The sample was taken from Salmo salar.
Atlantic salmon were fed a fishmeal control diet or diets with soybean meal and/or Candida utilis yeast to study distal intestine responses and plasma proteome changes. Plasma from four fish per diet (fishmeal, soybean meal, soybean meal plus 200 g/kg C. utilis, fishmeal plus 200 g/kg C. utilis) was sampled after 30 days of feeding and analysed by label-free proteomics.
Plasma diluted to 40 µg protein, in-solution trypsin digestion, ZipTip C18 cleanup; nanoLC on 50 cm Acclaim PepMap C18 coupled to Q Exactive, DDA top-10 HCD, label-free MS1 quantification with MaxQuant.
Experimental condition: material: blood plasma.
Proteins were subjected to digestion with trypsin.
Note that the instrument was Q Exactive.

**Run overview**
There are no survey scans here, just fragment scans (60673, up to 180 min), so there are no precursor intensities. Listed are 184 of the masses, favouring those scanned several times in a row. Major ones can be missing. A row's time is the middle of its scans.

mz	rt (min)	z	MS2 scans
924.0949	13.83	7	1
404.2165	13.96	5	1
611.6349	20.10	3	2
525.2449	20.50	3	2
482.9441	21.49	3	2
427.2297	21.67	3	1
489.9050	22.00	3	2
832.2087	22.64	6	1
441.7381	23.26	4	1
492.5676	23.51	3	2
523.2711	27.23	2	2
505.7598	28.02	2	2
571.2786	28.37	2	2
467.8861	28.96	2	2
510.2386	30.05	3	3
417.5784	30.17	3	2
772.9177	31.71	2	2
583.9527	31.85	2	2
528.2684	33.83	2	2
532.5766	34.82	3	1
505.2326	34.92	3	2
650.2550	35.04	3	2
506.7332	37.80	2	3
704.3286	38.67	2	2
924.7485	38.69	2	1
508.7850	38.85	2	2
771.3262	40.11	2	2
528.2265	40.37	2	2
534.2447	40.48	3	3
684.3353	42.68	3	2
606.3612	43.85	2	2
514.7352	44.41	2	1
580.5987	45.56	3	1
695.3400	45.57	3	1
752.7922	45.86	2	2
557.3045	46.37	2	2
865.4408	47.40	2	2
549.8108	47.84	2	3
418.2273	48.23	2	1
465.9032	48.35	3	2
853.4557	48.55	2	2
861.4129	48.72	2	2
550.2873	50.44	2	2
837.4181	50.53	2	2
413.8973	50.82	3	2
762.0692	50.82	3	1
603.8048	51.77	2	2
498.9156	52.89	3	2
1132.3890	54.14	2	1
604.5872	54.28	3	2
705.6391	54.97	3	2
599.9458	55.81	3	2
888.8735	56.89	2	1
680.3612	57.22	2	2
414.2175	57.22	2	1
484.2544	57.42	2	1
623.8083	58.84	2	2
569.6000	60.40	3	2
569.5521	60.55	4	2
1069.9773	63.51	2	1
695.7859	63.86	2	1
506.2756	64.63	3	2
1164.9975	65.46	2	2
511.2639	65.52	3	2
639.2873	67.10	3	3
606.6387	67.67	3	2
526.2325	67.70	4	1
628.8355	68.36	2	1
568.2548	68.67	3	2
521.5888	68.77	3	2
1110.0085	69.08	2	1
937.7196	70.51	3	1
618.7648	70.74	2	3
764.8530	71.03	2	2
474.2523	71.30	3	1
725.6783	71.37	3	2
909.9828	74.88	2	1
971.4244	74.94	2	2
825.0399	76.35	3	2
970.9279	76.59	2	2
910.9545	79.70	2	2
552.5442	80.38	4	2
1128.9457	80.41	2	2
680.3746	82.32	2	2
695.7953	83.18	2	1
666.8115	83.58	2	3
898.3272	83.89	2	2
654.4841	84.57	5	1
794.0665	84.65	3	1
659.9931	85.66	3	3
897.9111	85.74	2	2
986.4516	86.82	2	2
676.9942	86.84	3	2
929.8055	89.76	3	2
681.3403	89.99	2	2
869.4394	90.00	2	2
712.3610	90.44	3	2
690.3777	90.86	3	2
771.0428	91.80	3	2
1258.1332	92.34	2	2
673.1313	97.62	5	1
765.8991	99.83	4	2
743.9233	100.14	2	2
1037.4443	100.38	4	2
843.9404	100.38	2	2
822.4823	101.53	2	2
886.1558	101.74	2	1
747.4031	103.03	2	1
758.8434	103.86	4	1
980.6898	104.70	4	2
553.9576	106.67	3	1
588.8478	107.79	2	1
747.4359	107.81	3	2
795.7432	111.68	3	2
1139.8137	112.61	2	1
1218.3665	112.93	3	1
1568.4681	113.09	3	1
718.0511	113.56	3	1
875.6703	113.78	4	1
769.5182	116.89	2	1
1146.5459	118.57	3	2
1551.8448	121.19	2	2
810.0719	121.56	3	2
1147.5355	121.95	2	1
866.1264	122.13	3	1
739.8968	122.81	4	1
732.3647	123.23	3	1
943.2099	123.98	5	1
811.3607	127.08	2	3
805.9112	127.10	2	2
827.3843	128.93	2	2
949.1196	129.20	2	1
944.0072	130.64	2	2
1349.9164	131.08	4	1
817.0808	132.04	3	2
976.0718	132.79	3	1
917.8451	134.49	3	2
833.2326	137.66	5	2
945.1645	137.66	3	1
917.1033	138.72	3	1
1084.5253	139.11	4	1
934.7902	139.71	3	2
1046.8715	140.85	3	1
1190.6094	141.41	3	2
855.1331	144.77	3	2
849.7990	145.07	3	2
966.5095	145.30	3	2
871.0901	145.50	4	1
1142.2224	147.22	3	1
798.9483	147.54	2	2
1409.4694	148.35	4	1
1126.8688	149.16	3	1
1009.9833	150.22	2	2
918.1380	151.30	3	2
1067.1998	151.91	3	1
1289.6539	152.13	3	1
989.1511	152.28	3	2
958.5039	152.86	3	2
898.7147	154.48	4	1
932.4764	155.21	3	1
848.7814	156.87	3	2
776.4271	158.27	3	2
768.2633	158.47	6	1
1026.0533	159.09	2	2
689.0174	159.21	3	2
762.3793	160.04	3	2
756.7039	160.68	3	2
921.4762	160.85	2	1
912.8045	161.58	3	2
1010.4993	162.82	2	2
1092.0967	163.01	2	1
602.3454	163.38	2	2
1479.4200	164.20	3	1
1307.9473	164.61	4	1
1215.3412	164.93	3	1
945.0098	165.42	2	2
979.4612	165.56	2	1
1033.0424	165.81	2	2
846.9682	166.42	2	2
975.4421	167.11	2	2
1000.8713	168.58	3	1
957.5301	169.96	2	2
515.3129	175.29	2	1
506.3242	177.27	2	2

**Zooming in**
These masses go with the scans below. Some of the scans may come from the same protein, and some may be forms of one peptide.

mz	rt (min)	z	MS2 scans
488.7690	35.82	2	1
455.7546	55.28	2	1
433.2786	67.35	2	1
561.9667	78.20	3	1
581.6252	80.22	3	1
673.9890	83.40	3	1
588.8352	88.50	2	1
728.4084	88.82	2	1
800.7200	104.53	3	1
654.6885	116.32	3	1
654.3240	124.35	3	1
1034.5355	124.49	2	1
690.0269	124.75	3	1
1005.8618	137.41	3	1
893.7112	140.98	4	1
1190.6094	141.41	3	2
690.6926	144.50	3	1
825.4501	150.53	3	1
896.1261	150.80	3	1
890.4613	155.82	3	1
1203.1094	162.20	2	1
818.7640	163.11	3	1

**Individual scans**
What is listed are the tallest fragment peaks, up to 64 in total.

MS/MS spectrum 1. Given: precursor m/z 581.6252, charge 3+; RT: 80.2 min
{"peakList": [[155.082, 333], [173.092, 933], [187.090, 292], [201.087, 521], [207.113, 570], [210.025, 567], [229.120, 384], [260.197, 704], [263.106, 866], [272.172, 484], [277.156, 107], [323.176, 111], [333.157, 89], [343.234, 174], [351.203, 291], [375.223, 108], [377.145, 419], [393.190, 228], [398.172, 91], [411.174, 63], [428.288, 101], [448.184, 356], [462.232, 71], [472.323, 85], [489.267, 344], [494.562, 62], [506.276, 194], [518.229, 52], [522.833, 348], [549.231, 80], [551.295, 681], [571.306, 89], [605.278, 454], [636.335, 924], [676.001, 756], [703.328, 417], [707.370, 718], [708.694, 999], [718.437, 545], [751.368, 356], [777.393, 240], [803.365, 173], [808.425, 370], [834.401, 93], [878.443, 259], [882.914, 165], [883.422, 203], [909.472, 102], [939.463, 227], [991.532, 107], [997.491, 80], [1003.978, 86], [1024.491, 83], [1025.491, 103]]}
Peak annotations: 260.197 y2, 375.223 y3, 489.267 y4, 636.335 y5, 707.370 y6, 808.425 y7, 909.472 y8, 1024.491 y9, 605.278 b5, 187.090 b3-H2O²⁺, 333.157 internal AFN, 377.145 internal FND, 448.184 internal AFND, 1025.491 y9+i
Interpretation: MMKDVIDTTAFNDIK via the M+1 peak
ID confidence: very high, 99%

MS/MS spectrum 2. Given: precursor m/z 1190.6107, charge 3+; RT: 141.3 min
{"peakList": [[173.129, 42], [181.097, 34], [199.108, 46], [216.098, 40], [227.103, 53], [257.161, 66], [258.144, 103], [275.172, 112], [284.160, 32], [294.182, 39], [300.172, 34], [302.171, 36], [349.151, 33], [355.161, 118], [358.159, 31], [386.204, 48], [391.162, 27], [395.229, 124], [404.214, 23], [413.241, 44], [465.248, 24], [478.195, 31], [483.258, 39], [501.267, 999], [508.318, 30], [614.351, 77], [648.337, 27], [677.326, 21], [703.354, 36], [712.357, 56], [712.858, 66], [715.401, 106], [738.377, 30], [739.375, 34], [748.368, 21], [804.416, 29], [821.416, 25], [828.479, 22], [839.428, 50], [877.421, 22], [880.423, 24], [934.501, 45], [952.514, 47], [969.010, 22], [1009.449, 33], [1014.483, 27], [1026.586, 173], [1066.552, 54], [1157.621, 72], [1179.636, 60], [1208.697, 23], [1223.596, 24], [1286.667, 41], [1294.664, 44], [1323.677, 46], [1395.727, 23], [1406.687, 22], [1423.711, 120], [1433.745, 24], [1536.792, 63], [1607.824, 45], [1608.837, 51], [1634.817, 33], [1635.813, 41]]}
Peak annotations: 275.172 y2, 404.214 y3, 501.267 y4, 614.351 y5, 715.401 y6, 828.479 y7, 1026.586 y9, 1157.621 y10, 1286.667 y11, 1433.745 y12, 1634.817 y14, 302.171 b3, 738.377 b7, 839.428 b8, 952.514 b9, 1066.552 b10, 1179.636 b11, 1294.664 b12, 1423.711 b13, 712.357 b13²⁺, 1536.792 b14, 1607.824 b15, 804.416 b15²⁺, 257.161 y2-H2O, 258.144 y2-NH3, 386.204 y3-H2O, 483.258 y4-H2O, 284.160 b3-H2O, 821.416 b8-H2O, 934.501 b9-H2O, 1406.687 b13-NH3, 703.354 b13-H2O²⁺, 173.129 a2, 181.097 internal PT-H2O, 199.108 internal PT, 216.098 internal SQ, 227.103 internal PE, 349.151 internal SNF, 355.161 internal PEQ, 358.159 internal LDE, 391.162 internal NFE, 413.241 internal PTIT, 478.195 internal SNFE, 712.858 b13²⁺+i, 1608.837 b15+i, 1635.813 y14+i
Interpretation: SITIGEHTINLDEIASQISNFEMPTITIPEQK
ID confidence: very high, 99%

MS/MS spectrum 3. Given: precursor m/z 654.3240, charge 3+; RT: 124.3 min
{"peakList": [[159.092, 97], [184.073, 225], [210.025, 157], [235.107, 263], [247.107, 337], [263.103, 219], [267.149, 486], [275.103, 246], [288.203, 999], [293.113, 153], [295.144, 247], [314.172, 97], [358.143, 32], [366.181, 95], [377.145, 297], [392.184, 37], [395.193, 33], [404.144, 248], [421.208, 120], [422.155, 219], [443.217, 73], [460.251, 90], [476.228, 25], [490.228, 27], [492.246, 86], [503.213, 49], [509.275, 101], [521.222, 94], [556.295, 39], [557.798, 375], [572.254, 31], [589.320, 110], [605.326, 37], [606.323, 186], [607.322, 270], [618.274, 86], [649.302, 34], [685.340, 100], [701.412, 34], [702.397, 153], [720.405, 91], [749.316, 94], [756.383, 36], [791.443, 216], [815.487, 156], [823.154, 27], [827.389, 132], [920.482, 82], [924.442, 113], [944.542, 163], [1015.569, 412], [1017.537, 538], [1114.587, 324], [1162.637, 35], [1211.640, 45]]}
Peak annotations: 288.203 y2, 460.251 y4, 607.322 y5, 720.405 y6, 791.443 y7, 920.482 y8, 1017.537 y9, 509.275 y9²⁺, 1114.587 y10, 557.798 y10²⁺, 1211.640 y11, 606.323 y11²⁺, 293.113 b2, 422.155 b3, 521.222 b4, 618.274 b5, 749.316 b6, 702.397 y6-H2O, 275.103 b2-H2O, 404.144 b3-H2O, 503.213 b4-H2O, 314.172 internal EAI, 392.184 internal YEV, 395.193 internal PPEA, 421.208 internal PPPE, 492.246 internal PPPEA, 605.326 internal PPPEAI, 649.302 internal PMPPPE
Interpretation: EYEVPMPPPEAIFGDLR via the M+1 peak
ID confidence: very high, 99%

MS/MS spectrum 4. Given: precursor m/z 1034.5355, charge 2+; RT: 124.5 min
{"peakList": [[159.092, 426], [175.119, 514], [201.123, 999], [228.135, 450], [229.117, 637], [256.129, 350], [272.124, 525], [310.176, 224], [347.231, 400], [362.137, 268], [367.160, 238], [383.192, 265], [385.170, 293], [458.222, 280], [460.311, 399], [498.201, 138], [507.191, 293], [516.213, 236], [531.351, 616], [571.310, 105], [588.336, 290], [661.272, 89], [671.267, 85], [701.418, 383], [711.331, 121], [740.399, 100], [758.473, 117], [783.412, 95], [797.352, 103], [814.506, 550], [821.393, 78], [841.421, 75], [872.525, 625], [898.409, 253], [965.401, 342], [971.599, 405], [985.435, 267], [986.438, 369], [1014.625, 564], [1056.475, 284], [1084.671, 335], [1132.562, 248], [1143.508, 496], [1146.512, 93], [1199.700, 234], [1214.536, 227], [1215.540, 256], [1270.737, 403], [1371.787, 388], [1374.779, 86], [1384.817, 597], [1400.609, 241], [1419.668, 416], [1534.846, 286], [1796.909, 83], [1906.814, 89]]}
Peak annotations: 347.231 y3, 460.311 y4, 531.351 y5, 758.473 y7, 872.525 y8, 971.599 y9, 1084.671 y10, 1199.700 y11, 1270.737 y12, 1371.787 y13, 1534.846 y14, 256.129 b3-H2O, 385.170 b4-H2O, 516.213 b5-H2O, 362.137 internal TEM
Interpretation: ATTEMYTADLVNNIALSLK
ID confidence: very high, 99%

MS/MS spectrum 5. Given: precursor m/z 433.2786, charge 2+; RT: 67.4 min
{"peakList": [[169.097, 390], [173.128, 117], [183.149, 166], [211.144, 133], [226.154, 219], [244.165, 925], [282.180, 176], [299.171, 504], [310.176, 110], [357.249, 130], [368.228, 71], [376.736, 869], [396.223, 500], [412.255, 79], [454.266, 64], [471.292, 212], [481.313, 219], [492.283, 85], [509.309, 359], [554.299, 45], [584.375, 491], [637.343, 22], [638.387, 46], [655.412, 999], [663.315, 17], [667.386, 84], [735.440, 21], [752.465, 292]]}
Peak annotations: 244.165 y2, 357.249 y3, 471.292 y4, 584.375 y5, 655.412 y6, 752.465 y7, 376.736 y7²⁺, 211.144 b2, 282.180 b3, 509.309 b5, 226.154 y2-H2O, 454.266 y4-NH3, 638.387 y6-NH3, 735.440 y7-NH3, 492.283 b5-NH3, 183.149 a2, 481.313 a5, 169.097 internal PA, 299.171 internal AIN, 396.223 internal PAIN, 412.255 internal AINL
Interpretation: LPAINLPK
ID confidence: very high, 99%

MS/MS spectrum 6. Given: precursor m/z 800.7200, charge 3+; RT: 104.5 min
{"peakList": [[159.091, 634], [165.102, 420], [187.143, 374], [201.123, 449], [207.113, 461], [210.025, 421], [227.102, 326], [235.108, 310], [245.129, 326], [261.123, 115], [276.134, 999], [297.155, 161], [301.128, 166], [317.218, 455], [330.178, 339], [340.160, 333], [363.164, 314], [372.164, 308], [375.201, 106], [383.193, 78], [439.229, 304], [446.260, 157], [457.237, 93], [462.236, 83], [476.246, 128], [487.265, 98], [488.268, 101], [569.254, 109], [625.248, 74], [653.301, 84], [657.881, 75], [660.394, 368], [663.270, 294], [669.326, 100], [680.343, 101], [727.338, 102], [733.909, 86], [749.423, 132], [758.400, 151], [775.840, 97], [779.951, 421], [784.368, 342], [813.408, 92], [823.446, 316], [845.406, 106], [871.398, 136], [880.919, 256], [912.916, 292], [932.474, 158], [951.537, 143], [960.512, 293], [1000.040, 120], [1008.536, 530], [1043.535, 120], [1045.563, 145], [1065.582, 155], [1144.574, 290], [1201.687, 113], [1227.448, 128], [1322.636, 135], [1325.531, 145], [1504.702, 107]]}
Peak annotations: 317.218 y3, 446.260 y4, 660.394 y6, 823.446 y7, 960.512 y8, 1322.636 y11, 727.338 y12²⁺, 784.368 y13²⁺, 912.916 y15²⁺, 201.123 b2, 476.246 b4, 653.301 y11-NH3²⁺, 775.840 y13-NH3²⁺, 880.919 y15-CH4SO²⁺, 330.178 b3-H2O, 363.164 internal SFQ, 372.164 internal AWN, 375.201 internal FQV, 462.236 internal SFQV, 159.091 Imm-W
Interpretation: LSFQVAWNMNTM[Oxidation]HYTIEGLK via the M+1 peak
ID confidence: high, 95%

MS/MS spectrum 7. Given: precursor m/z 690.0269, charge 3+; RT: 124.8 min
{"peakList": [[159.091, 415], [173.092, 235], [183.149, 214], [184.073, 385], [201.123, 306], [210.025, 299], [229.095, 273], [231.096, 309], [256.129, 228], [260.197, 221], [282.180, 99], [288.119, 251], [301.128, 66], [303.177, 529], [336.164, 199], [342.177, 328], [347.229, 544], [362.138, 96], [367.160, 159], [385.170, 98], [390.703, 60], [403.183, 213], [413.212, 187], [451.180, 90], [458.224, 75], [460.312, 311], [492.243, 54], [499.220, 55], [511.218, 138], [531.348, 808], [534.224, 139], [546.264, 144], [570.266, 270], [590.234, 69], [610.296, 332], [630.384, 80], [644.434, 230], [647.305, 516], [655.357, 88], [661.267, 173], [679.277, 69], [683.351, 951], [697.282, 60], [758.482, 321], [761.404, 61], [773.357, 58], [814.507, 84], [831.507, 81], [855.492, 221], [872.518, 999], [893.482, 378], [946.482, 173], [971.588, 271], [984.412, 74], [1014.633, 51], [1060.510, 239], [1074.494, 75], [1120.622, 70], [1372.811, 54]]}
The same neutral mass as scan 4, in a different charge state and at about the same time. The peaks in common include that scan's y3, y4, y5, y7, y8 and y9.
Peak annotations: 260.197 y2, 347.229 y3, 460.312 y4, 531.348 y5, 644.434 y6, 758.482 y7, 872.518 y8, 971.588 y9, 173.092 b2, 403.183 b4, 534.224 b5, 697.282 b6, 855.492 y8-NH3, 256.129 b3-H2O, 385.170 b4-H2O, 679.277 b6-H2O, 288.119 internal TAD, 342.177 internal NNI, 362.138 internal TEM, 413.212 internal NNIA, 451.180 internal YTAD
Interpretation: ATTEMYTADLVNNIALSLK
ID confidence: very high, 99%

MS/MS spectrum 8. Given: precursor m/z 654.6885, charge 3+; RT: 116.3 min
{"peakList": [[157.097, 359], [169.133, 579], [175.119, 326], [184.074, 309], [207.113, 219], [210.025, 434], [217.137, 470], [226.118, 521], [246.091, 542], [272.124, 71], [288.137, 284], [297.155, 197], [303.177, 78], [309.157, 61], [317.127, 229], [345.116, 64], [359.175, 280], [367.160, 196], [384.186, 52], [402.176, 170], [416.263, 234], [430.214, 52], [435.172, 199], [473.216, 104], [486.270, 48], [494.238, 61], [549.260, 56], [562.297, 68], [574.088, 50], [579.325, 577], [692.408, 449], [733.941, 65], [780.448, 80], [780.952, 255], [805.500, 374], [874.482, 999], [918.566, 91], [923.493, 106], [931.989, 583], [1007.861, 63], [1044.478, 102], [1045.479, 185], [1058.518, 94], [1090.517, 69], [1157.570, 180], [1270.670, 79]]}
Peak annotations: 175.119 y1, 303.177 y2, 416.263 y3, 579.325 y4, 692.408 y5, 805.500 y6, 918.566 y7, 780.448 y12²⁺, 874.482 y14²⁺, 931.989 y15²⁺, 272.124 b3, 1044.478 b9, 1157.570 b10, 562.297 y4-NH3, 246.091 internal MN, 359.175 internal MNI
Interpretation: VDGMNIREEILIYLQR
ID confidence: very high, 99%

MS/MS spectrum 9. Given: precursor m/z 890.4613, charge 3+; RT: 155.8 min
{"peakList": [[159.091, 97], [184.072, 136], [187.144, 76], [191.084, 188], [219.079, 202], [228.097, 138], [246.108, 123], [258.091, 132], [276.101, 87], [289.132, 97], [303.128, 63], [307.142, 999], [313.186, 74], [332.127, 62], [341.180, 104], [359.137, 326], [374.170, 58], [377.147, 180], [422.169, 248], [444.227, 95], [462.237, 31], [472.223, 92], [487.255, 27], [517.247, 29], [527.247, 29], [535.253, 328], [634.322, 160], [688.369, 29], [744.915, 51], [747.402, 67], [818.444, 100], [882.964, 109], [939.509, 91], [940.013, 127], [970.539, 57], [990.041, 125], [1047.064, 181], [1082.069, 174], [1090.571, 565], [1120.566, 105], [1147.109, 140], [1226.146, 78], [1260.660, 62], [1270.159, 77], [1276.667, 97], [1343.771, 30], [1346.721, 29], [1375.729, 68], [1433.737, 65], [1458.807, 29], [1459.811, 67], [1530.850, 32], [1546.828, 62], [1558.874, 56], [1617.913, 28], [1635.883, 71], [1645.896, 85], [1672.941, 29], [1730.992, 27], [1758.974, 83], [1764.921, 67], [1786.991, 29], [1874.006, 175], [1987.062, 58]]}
Peak annotations: 307.142 y2, 422.169 y3, 535.253 y4, 634.322 y5, 747.402 y6, 1120.566 y9, 1276.667 y10, 1375.729 y11, 688.369 y11²⁺, 744.915 y12²⁺, 1635.883 y13, 818.444 y13²⁺, 1764.921 y14, 882.964 y14²⁺, 939.509 y15²⁺, 990.041 y16²⁺, 1047.064 y17²⁺, 1090.571 y18²⁺, 1147.109 y19²⁺, 1226.146 y21²⁺, 219.079 b2, 276.101 b3, 377.147 b4, 289.132 y2-H2O, 517.247 y4-H2O, 1082.069 y18-NH3²⁺, 1260.660 y22-H2O²⁺, 258.091 b3-H2O, 359.137 b4-H2O, 472.223 b5-H2O, 191.084 a2, 228.097 internal SGT-H2O, 246.108 internal SGT, 303.128 internal SNT, 374.170 internal PFE, 487.255 internal PFEI, 940.013 y15²⁺+i
Interpretation: MSGTISNTLEFLVRPFEIVLDC[Carbamidomethyl]K
ID confidence: very high, 99%

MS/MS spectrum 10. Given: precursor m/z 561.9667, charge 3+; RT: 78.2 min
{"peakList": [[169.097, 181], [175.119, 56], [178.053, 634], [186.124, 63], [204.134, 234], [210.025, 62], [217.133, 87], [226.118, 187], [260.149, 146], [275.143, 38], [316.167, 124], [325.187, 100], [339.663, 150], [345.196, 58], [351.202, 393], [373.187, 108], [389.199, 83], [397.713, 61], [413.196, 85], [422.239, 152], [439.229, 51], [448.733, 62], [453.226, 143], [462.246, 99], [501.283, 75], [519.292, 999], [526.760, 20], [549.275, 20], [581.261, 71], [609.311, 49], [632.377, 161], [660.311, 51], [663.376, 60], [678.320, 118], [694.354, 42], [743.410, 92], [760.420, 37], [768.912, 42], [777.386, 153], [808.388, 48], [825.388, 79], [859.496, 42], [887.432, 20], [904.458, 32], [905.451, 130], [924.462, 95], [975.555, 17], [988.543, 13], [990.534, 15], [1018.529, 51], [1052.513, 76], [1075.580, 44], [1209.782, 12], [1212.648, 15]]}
Peak annotations: 204.134 y2, 351.202 y3, 422.239 y4, 519.292 y5, 260.149 y5²⁺, 632.377 y6, 859.496 y8, 988.543 y9, 1075.580 y10, 1212.648 y11, 768.912 y14²⁺, 373.187 b3, 609.311 b5, 825.388 b7, 413.196 b7²⁺, 924.462 b8, 1052.513 b9, 526.760 b9²⁺, 186.124 y2-H2O, 743.410 y7-NH3, 217.133 a2, 345.196 a3, 169.097 internal PA, 226.118 internal PQ, 316.167 internal PAF, 325.187 internal PQV, 462.246 internal PQVH, 549.275 internal PQVHS, 678.320 internal PQVHSE
Interpretation: FPQVHSEVQIPAFGK
ID confidence: very high, 99%

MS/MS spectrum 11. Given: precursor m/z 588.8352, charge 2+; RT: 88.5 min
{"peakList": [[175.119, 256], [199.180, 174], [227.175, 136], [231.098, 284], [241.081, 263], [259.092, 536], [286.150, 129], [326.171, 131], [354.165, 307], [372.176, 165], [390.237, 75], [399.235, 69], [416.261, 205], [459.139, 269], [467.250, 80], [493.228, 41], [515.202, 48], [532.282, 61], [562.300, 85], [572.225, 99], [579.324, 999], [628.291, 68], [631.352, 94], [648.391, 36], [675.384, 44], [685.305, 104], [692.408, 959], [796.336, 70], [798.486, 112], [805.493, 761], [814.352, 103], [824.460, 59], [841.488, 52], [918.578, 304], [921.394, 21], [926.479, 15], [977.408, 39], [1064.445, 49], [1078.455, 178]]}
Against scan 8, this peptide measures about 785.39 Da lighter. Recurring here: scan 8's y1, y3, y4, y5, y6 and y7. Moved by the same mass: scan 8's b9 to 259.092 (b2 here), b10 to 372.176 (b3 here).
Peak annotations: 175.119 y1, 416.261 y3, 579.324 y4, 692.408 y5, 805.493 y6, 918.578 y7, 259.092 b2, 372.176 b3, 286.150 y2-NH3, 399.235 y3-NH3, 562.300 y4-NH3, 675.384 y5-NH3, 241.081 b2-H2O, 354.165 b3-H2O, 467.250 b4-H2O, 231.098 a2, 199.180 internal IL-CO, 227.175 internal IL, 390.237 internal LIY
Interpretation: EEILIYLQR
ID confidence: very high, 99%

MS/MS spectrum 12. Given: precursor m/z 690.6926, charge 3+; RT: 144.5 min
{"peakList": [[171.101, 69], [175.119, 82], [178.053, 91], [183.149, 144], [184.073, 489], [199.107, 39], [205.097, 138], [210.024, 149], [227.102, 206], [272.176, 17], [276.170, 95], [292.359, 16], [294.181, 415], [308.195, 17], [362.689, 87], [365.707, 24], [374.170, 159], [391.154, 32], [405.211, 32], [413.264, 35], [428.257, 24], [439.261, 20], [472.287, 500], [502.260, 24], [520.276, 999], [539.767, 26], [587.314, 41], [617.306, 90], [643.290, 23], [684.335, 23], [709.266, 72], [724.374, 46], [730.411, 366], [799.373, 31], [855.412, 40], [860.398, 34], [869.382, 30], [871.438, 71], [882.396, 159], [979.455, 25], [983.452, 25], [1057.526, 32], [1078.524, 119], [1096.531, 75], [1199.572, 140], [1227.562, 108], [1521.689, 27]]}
Peak annotations: 294.181 y2, 520.276 y4, 730.411 y6, 365.707 y6²⁺, 882.396 b7, 1096.531 b9, 1227.562 b10, 276.170 y2-H2O, 405.211 y3-H2O, 502.260 y4-H2O, 724.374 y12-NH3²⁺, 1078.524 b9-H2O, 1199.572 a10, 199.107 internal PE-CO, 227.102 internal PE, 308.195 internal PIP, 374.170 internal PEF
Interpretation: LNLENFEITMLPIPEFK, carrying a sodium ion in place of a proton (+21.982 Da) at an undetermined site
ID confidence: low, 40%
Competing matches: something else (low, 60%)

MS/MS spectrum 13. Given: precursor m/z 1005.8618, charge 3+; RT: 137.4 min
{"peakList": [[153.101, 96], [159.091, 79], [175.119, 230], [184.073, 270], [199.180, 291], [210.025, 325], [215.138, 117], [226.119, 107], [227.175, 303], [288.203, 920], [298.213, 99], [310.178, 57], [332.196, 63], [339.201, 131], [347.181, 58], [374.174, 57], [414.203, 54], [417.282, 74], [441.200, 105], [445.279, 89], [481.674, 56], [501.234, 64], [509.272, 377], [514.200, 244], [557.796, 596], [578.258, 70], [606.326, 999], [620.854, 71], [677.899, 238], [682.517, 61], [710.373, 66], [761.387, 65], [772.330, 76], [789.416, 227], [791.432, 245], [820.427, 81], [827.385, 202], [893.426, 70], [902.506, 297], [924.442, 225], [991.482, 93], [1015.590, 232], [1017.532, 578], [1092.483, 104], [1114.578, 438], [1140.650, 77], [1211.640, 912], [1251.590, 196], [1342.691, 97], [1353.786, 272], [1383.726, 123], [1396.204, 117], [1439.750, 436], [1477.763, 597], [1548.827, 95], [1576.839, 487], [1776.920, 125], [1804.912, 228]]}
Peak annotations: 175.119 y1, 288.203 y2, 791.432 y7, 1017.532 y9, 509.272 y9²⁺, 1114.578 y10, 557.796 y10²⁺, 1211.640 y11, 606.326 y11²⁺, 1342.691 y12, 1439.750 y13, 227.175 b2, 298.213 b3, 445.279 b4, 1477.763 b12, 1576.839 b13, 1804.912 b15, 761.387 y14-NH3²⁺, 199.180 a2, 332.196 internal IAF, 578.258 internal REYE
Interpretation: IIAFIDQVREYEVPMPPPEAIFGDLR
ID confidence: high, 90%

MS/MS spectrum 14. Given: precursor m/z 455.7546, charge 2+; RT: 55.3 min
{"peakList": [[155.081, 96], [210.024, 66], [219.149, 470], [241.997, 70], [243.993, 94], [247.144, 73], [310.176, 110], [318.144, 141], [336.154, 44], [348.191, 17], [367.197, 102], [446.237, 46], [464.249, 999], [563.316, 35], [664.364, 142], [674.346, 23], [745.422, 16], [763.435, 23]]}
Peak annotations: 310.176 y2, 367.197 y3, 464.249 y4, 563.316 y5, 664.364 y6, 763.435 y7, 247.144 b2, 348.191 b3, 446.237 y4-H2O, 745.422 y7-H2O, 219.149 a2, 155.081 internal PG, 318.144 internal PGY
Interpretation: FVTVPGYK
ID confidence: very high, 99%

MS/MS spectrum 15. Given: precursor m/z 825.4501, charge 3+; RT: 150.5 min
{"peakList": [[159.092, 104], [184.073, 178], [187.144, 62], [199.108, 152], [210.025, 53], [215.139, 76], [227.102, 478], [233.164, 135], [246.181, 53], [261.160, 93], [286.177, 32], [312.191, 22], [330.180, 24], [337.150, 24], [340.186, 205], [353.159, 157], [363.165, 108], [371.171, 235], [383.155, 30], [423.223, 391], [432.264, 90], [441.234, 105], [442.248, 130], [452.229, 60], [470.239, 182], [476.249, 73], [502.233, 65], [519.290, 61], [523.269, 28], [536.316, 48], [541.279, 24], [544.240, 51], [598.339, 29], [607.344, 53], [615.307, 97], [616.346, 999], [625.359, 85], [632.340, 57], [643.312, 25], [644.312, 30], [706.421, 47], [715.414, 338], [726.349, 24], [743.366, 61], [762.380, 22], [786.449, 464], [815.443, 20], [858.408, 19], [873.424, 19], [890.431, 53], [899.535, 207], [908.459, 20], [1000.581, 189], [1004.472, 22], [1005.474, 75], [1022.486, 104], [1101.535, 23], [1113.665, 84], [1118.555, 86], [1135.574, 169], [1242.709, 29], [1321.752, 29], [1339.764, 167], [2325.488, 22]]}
Peak annotations: 246.181 y2, 432.264 y3, 519.290 y4, 616.346 y5, 715.414 y6, 786.449 y7, 899.535 y8, 1000.581 y9, 1113.665 y10, 1242.709 y11, 1339.764 y12, 261.160 b2, 908.459 b8, 1022.486 b9, 1135.574 b10, 598.339 y5-H2O, 1321.752 y12-H2O, 544.240 b5-NH3, 643.312 b6-NH3, 743.366 b7-H2O, 1005.474 b9-NH3, 1118.555 b10-NH3, 233.164 a2, 187.144 internal LT-CO, 199.108 internal PE-CO, 215.139 internal LT, 227.102 internal PE, 286.177 internal TLA, 340.186 internal IPE, 353.159 internal PSW-H2O, 363.165 internal TFN, 371.171 internal PSW, 441.234 internal PELT, 470.239 internal VPSW, 476.249 internal TFNI, 625.359 internal PELTLA, 159.092 Imm-W
Interpretation: LFENGVTFNIPELTLAVPSWVK
ID confidence: very high, 99%

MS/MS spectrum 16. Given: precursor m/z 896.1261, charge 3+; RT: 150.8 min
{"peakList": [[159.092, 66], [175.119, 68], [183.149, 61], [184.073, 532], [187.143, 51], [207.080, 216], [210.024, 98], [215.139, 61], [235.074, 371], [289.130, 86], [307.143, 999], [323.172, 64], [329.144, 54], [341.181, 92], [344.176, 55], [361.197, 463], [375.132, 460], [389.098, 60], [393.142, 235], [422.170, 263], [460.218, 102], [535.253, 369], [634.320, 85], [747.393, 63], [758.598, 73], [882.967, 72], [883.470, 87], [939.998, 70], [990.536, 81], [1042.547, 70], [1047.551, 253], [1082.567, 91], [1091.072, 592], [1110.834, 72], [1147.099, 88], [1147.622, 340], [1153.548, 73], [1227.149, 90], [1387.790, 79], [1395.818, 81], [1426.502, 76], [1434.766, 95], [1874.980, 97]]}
Relative to scan 9, the neutral mass is about 16.99 Da heavier. The peaks in common include scan 9's y2, y3, y4, y5, y6 and y14²⁺.
Peak annotations: 307.143 y2, 422.170 y3, 535.253 y4, 634.320 y5, 747.393 y6, 882.967 y14²⁺, 1047.551 y17²⁺, 1091.072 y18²⁺, 1147.622 y19²⁺, 235.074 b2, 393.142 b4, 289.130 y2-H2O, 1082.567 y18-NH3²⁺, 329.144 b4-CH4SO, 375.132 b4-H2O, 207.080 a2, 187.143 internal TI-CO, 215.139 internal TI, 883.470 y14²⁺+i
Interpretation: M[Oxidation]SGTISN[Deamidated]TLEFLVRPFEIVLDC[Carbamidomethyl]K
ID confidence: moderate, 80%
Competing matches: something else (very low, 20%)

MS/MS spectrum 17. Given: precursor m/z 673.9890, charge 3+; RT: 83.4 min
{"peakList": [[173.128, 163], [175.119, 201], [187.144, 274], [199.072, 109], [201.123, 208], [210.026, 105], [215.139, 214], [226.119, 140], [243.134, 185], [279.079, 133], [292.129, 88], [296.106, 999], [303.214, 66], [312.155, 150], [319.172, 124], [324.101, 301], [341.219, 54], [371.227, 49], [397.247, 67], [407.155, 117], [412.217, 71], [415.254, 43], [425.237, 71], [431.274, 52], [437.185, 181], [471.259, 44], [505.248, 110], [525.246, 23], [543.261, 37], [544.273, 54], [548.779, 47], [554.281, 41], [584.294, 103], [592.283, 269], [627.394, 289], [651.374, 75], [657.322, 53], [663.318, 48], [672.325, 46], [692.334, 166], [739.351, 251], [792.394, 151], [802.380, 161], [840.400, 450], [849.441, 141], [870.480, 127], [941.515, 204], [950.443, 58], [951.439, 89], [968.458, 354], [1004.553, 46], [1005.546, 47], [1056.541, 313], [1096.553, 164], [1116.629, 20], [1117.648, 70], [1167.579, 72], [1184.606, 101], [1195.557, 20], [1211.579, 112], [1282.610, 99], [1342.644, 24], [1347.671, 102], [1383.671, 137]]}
Peak annotations: 175.119 y1, 319.172 y3, 505.248 y4, 592.283 y5, 739.351 y6, 840.400 y7, 968.458 y8, 1096.553 y9, 548.779 y9²⁺, 1211.579 y10, 1282.610 y11, 1383.671 y12, 692.334 y12²⁺, 792.394 y14²⁺, 324.101 b2, 437.185 b3, 950.443 y8-H2O, 951.439 y8-NH3, 296.106 a2, 173.128 internal LS-CO, 187.144 internal IT-CO, 201.123 internal LS, 215.139 internal IT, 415.254 internal LSIT
Interpretation: C[Carbamidomethyl]YLSITADKQTFSWSGR
ID confidence: very high, 99%
Likely also present: ESLLEVYQDAENPVQKR/3 at m/z 673.34, with 303.214 y2, 431.274 y3, 627.394 y5, 870.480 y7, 941.515 y8, 1056.541 y9, 1184.606 y10, 1347.671 y11

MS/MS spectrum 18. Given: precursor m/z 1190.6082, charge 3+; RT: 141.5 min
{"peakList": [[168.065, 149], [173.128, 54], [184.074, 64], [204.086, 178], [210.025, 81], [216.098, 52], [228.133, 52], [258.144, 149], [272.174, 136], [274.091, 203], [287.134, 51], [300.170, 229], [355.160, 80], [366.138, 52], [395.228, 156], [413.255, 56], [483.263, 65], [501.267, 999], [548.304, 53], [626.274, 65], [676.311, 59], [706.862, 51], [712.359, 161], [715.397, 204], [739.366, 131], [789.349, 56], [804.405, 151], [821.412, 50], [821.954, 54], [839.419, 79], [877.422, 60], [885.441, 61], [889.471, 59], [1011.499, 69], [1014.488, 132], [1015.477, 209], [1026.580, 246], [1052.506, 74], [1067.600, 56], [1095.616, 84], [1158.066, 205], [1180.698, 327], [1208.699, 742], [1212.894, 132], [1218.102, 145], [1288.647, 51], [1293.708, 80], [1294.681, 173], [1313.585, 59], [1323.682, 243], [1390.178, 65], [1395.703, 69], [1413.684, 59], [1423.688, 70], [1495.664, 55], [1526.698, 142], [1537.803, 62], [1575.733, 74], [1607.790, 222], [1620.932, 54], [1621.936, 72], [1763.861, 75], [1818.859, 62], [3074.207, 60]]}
Same precursor as scan 2 and at about the same time. Shared peaks include scan 2's b8, b12, b13, b13²⁺, b15²⁺, y4, y6 and y9.
Peak annotations: 501.267 y4, 715.397 y6, 1026.580 y9, 839.419 b8, 1294.681 b12, 1423.688 b13, 712.359 b13²⁺, 804.405 b15²⁺, 258.144 y2-NH3, 483.263 y4-H2O, 821.412 b8-H2O, 173.128 a2, 1395.703 a13, 287.134 internal ASQ, 355.160 internal PEQ
Interpretation: SITIGEHTINLDEIASQISNFEMPTITIPEQK
ID confidence: low, 60%
Competing matches: something else (low, 40%)

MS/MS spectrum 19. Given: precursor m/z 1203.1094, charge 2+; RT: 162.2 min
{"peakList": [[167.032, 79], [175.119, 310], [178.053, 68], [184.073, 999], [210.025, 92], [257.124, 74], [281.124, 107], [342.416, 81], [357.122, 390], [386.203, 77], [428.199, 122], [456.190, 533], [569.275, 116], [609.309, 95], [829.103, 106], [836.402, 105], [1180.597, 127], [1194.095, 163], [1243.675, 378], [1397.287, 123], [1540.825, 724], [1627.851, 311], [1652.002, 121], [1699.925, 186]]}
Peak annotations: 175.119 y1, 609.309 y4, 1243.675 y10, 1540.825 y13, 1627.851 y14, 1194.095 p-NH3²⁺
Interpretation: DGITTSMASPSIGFLGFLFTWR via the M+1 peak
ID confidence: low, 60%
Competing matches: something else (low, 40%)

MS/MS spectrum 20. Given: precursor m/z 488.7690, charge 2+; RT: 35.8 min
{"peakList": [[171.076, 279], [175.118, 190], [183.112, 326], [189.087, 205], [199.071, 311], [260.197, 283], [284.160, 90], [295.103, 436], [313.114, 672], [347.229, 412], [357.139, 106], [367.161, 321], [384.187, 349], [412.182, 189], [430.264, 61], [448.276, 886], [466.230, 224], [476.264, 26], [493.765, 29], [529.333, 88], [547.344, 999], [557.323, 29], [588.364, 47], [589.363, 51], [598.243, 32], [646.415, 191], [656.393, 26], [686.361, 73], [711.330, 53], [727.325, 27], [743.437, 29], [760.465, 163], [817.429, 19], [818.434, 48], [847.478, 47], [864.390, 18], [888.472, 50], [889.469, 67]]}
Peak annotations: 260.197 y2, 347.229 y3, 448.276 y4, 547.344 y5, 646.415 y6, 430.264 y4-H2O, 529.333 y5-H2O, 199.071 b2-H2O, 313.114 b3-H2O, 412.182 b4-H2O, 189.087 a2
Interpretation: ESNVVTSLK
ID confidence: very high, 99%

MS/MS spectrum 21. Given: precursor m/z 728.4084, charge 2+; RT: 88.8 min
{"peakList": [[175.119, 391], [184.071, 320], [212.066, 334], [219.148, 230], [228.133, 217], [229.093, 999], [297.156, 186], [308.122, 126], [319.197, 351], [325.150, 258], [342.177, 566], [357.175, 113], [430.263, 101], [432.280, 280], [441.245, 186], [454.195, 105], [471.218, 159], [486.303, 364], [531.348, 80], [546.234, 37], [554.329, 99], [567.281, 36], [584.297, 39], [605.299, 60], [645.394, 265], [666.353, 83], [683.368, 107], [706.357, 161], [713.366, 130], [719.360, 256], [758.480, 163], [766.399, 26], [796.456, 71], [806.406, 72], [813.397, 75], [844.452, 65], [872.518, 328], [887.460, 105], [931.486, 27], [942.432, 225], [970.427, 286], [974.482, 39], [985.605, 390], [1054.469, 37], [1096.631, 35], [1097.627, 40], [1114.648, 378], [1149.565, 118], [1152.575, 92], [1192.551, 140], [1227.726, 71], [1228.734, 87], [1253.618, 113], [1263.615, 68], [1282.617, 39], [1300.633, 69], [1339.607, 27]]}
Peak annotations: 319.197 y3, 432.280 y4, 531.348 y5, 645.394 y6, 758.480 y7, 872.518 y8, 985.605 y9, 1114.648 y10, 1227.726 y11, 229.093 b2, 342.177 b3, 471.218 b4, 584.297 b5, 1096.631 y10-H2O, 1097.627 y10-NH3, 212.066 b2-NH3, 325.150 b3-NH3, 454.195 b4-NH3, 567.281 b5-NH3, 228.133 internal NL, 357.175 internal NLE, 441.245 internal NINV, 1228.734 y11+i
Interpretation: NNLELNINVITAK
ID confidence: very high, 99%

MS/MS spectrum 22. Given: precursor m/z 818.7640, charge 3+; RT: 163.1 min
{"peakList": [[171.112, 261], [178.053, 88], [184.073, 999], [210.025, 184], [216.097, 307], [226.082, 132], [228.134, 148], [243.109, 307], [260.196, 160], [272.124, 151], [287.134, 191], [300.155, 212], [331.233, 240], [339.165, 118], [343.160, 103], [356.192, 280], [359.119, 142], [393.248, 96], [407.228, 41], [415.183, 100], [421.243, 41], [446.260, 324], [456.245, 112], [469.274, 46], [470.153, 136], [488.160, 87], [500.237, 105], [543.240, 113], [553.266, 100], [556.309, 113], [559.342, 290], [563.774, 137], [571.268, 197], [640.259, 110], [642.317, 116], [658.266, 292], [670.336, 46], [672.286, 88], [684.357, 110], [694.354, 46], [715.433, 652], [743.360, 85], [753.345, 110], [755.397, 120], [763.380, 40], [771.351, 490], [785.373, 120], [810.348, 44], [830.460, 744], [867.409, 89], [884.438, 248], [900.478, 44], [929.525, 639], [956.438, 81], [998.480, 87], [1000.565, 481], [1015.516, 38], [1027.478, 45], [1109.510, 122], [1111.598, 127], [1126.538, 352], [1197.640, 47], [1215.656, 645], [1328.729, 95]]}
Peak annotations: 260.196 y2, 331.233 y3, 446.260 y4, 559.342 y5, 715.433 y7, 830.460 y8, 929.525 y9, 1000.565 y10, 1215.656 y12, 1328.729 y13, 171.112 b2, 300.155 b3, 415.183 b4, 543.240 b5, 658.266 b6, 771.351 b7, 884.438 b8, 998.480 b9, 1126.538 b10, 1111.598 y11-NH3, 1197.640 y12-H2O, 640.259 b6-H2O, 753.345 b7-H2O, 867.409 b8-NH3, 1109.510 b10-NH3, 743.360 a7, 216.097 internal SQ, 228.134 internal LN, 243.109 internal NQ, 272.124 internal VDG, 287.134 internal SQA, 343.160 internal AVDG, 356.192 internal LNQ, 359.119 internal DQD, 456.245 internal DILN, 469.274 internal ILNQ, 488.160 internal EDQD
Interpretation: VAEDQDILNQISQAVDGVLDALK
ID confidence: very high, 99%

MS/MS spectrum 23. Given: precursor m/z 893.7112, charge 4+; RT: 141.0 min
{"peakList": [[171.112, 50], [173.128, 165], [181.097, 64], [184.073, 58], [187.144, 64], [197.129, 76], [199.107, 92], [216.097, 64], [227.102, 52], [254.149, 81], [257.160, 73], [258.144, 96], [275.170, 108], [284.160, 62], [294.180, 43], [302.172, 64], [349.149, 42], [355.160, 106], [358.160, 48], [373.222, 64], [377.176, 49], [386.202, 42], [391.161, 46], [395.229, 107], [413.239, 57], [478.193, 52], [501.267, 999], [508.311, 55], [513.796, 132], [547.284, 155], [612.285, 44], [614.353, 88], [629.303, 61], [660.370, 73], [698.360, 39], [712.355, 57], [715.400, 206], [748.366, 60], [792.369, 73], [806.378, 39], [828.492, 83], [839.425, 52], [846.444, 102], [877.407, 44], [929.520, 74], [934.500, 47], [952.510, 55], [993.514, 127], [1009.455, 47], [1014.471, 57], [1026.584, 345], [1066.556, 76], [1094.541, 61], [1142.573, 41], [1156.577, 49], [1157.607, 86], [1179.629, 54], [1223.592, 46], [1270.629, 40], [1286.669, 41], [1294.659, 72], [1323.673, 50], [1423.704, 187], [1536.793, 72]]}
Peak annotations: 275.170 y2, 501.267 y4, 614.353 y5, 715.400 y6, 828.492 y7, 929.520 y8, 1026.584 y9, 513.796 y9²⁺, 1157.607 y10, 1286.669 y11, 302.172 b3, 839.425 b8, 952.510 b9, 1066.556 b10, 1179.629 b11, 1294.659 b12, 1423.704 b13, 712.355 b13²⁺, 1536.793 b14, 1142.573 b21²⁺, 257.160 y2-H2O, 258.144 y2-NH3, 386.202 y3-H2O, 698.360 y6-NH3, 284.160 b3-H2O, 934.500 b9-H2O, 173.128 a2, 171.112 internal IG, 181.097 internal PT-H2O, 199.107 internal PT, 216.097 internal SQ, 227.102 internal PE, 349.149 internal SNF, 355.160 internal PEQ, 358.160 internal LDE, 391.161 internal NFE, 413.239 internal PTIT, 478.193 internal SNFE
Interpretation: SITIGEHTINLDEIASQISNFEMPTITIPEQK via the M+2 peak
ID confidence: very high, 98%

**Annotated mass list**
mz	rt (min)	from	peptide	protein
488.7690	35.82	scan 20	ESNVVTSLK	apoba
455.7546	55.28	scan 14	FVTVPGYK	apoba
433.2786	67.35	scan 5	LPAINLPK	apoba
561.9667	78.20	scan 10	FPQVHSEVQIPAFGK	apoba
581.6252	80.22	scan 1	MMKDVIDTTAFNDIK via the M+1 peak	apoba
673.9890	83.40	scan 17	C[Carbamidomethyl]YLSITADKQTFSWSGR	apoba
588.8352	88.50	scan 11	EEILIYLQR	apoba
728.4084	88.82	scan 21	NNLELNINVITAK	apoba
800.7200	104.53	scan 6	LSFQVAWNMNTM[Oxidation]HYTIEGLK via the M+1 peak	apoba
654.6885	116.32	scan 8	VDGMNIREEILIYLQR	apoba
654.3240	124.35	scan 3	EYEVPMPPPEAIFGDLR via the M+1 peak	apoba
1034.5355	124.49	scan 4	ATTEMYTADLVNNIALSLK	apoba
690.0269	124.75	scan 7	ATTEMYTADLVNNIALSLK	apoba
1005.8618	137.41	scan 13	IIAFIDQVREYEVPMPPPEAIFGDLR	apoba
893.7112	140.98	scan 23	SITIGEHTINLDEIASQISNFEMPTITIPEQK via the M+2 peak	apoba
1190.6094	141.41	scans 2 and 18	SITIGEHTINLDEIASQISNFEMPTITIPEQK	apoba
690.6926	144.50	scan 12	LNLENFEITMLPIPEFK + a sodium ion in place of a proton (+21.982 Da) (site open) (only a guess)	apoba, if the peptide is right
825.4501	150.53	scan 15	LFENGVTFNIPELTLAVPSWVK	apoba
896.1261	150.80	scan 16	M[Oxidation]SGTISN[Deamidated]TLEFLVRPFEIVLDC[Carbamidomethyl]K (uncertain)	apoba, if the peptide is right
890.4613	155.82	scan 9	MSGTISNTLEFLVRPFEIVLDC[Carbamidomethyl]K	apoba
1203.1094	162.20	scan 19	DGITTSMASPSIGFLGFLFTWR via the M+1 peak (uncertain)	apoba, if the peptide is right
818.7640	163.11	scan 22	VAEDQDILNQISQAVDGVLDALK	apoba

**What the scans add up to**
- Scans 1, 2, 3, 4, 5, 6, 7, 8, 9, 10, 11, 13, 14, 15, 17, 20, 21, 22 and 23: 17 peptides of Apolipoprotein B-100 (apoba, A0A1S3SQ44). These scans cover residues 2442-2456, 2470-2485, 2511-2533, 2597-2622, 2644-2651, 2669-2683, 2792-2810, 2876-2888, 2961-2983, 3175-3182, 3560-3576, 3665-3686, 3797-3828, 3873-3881 and 4028-4047 of its 4369 residues. Scans 12, 16, 18 and 19 may belong here too.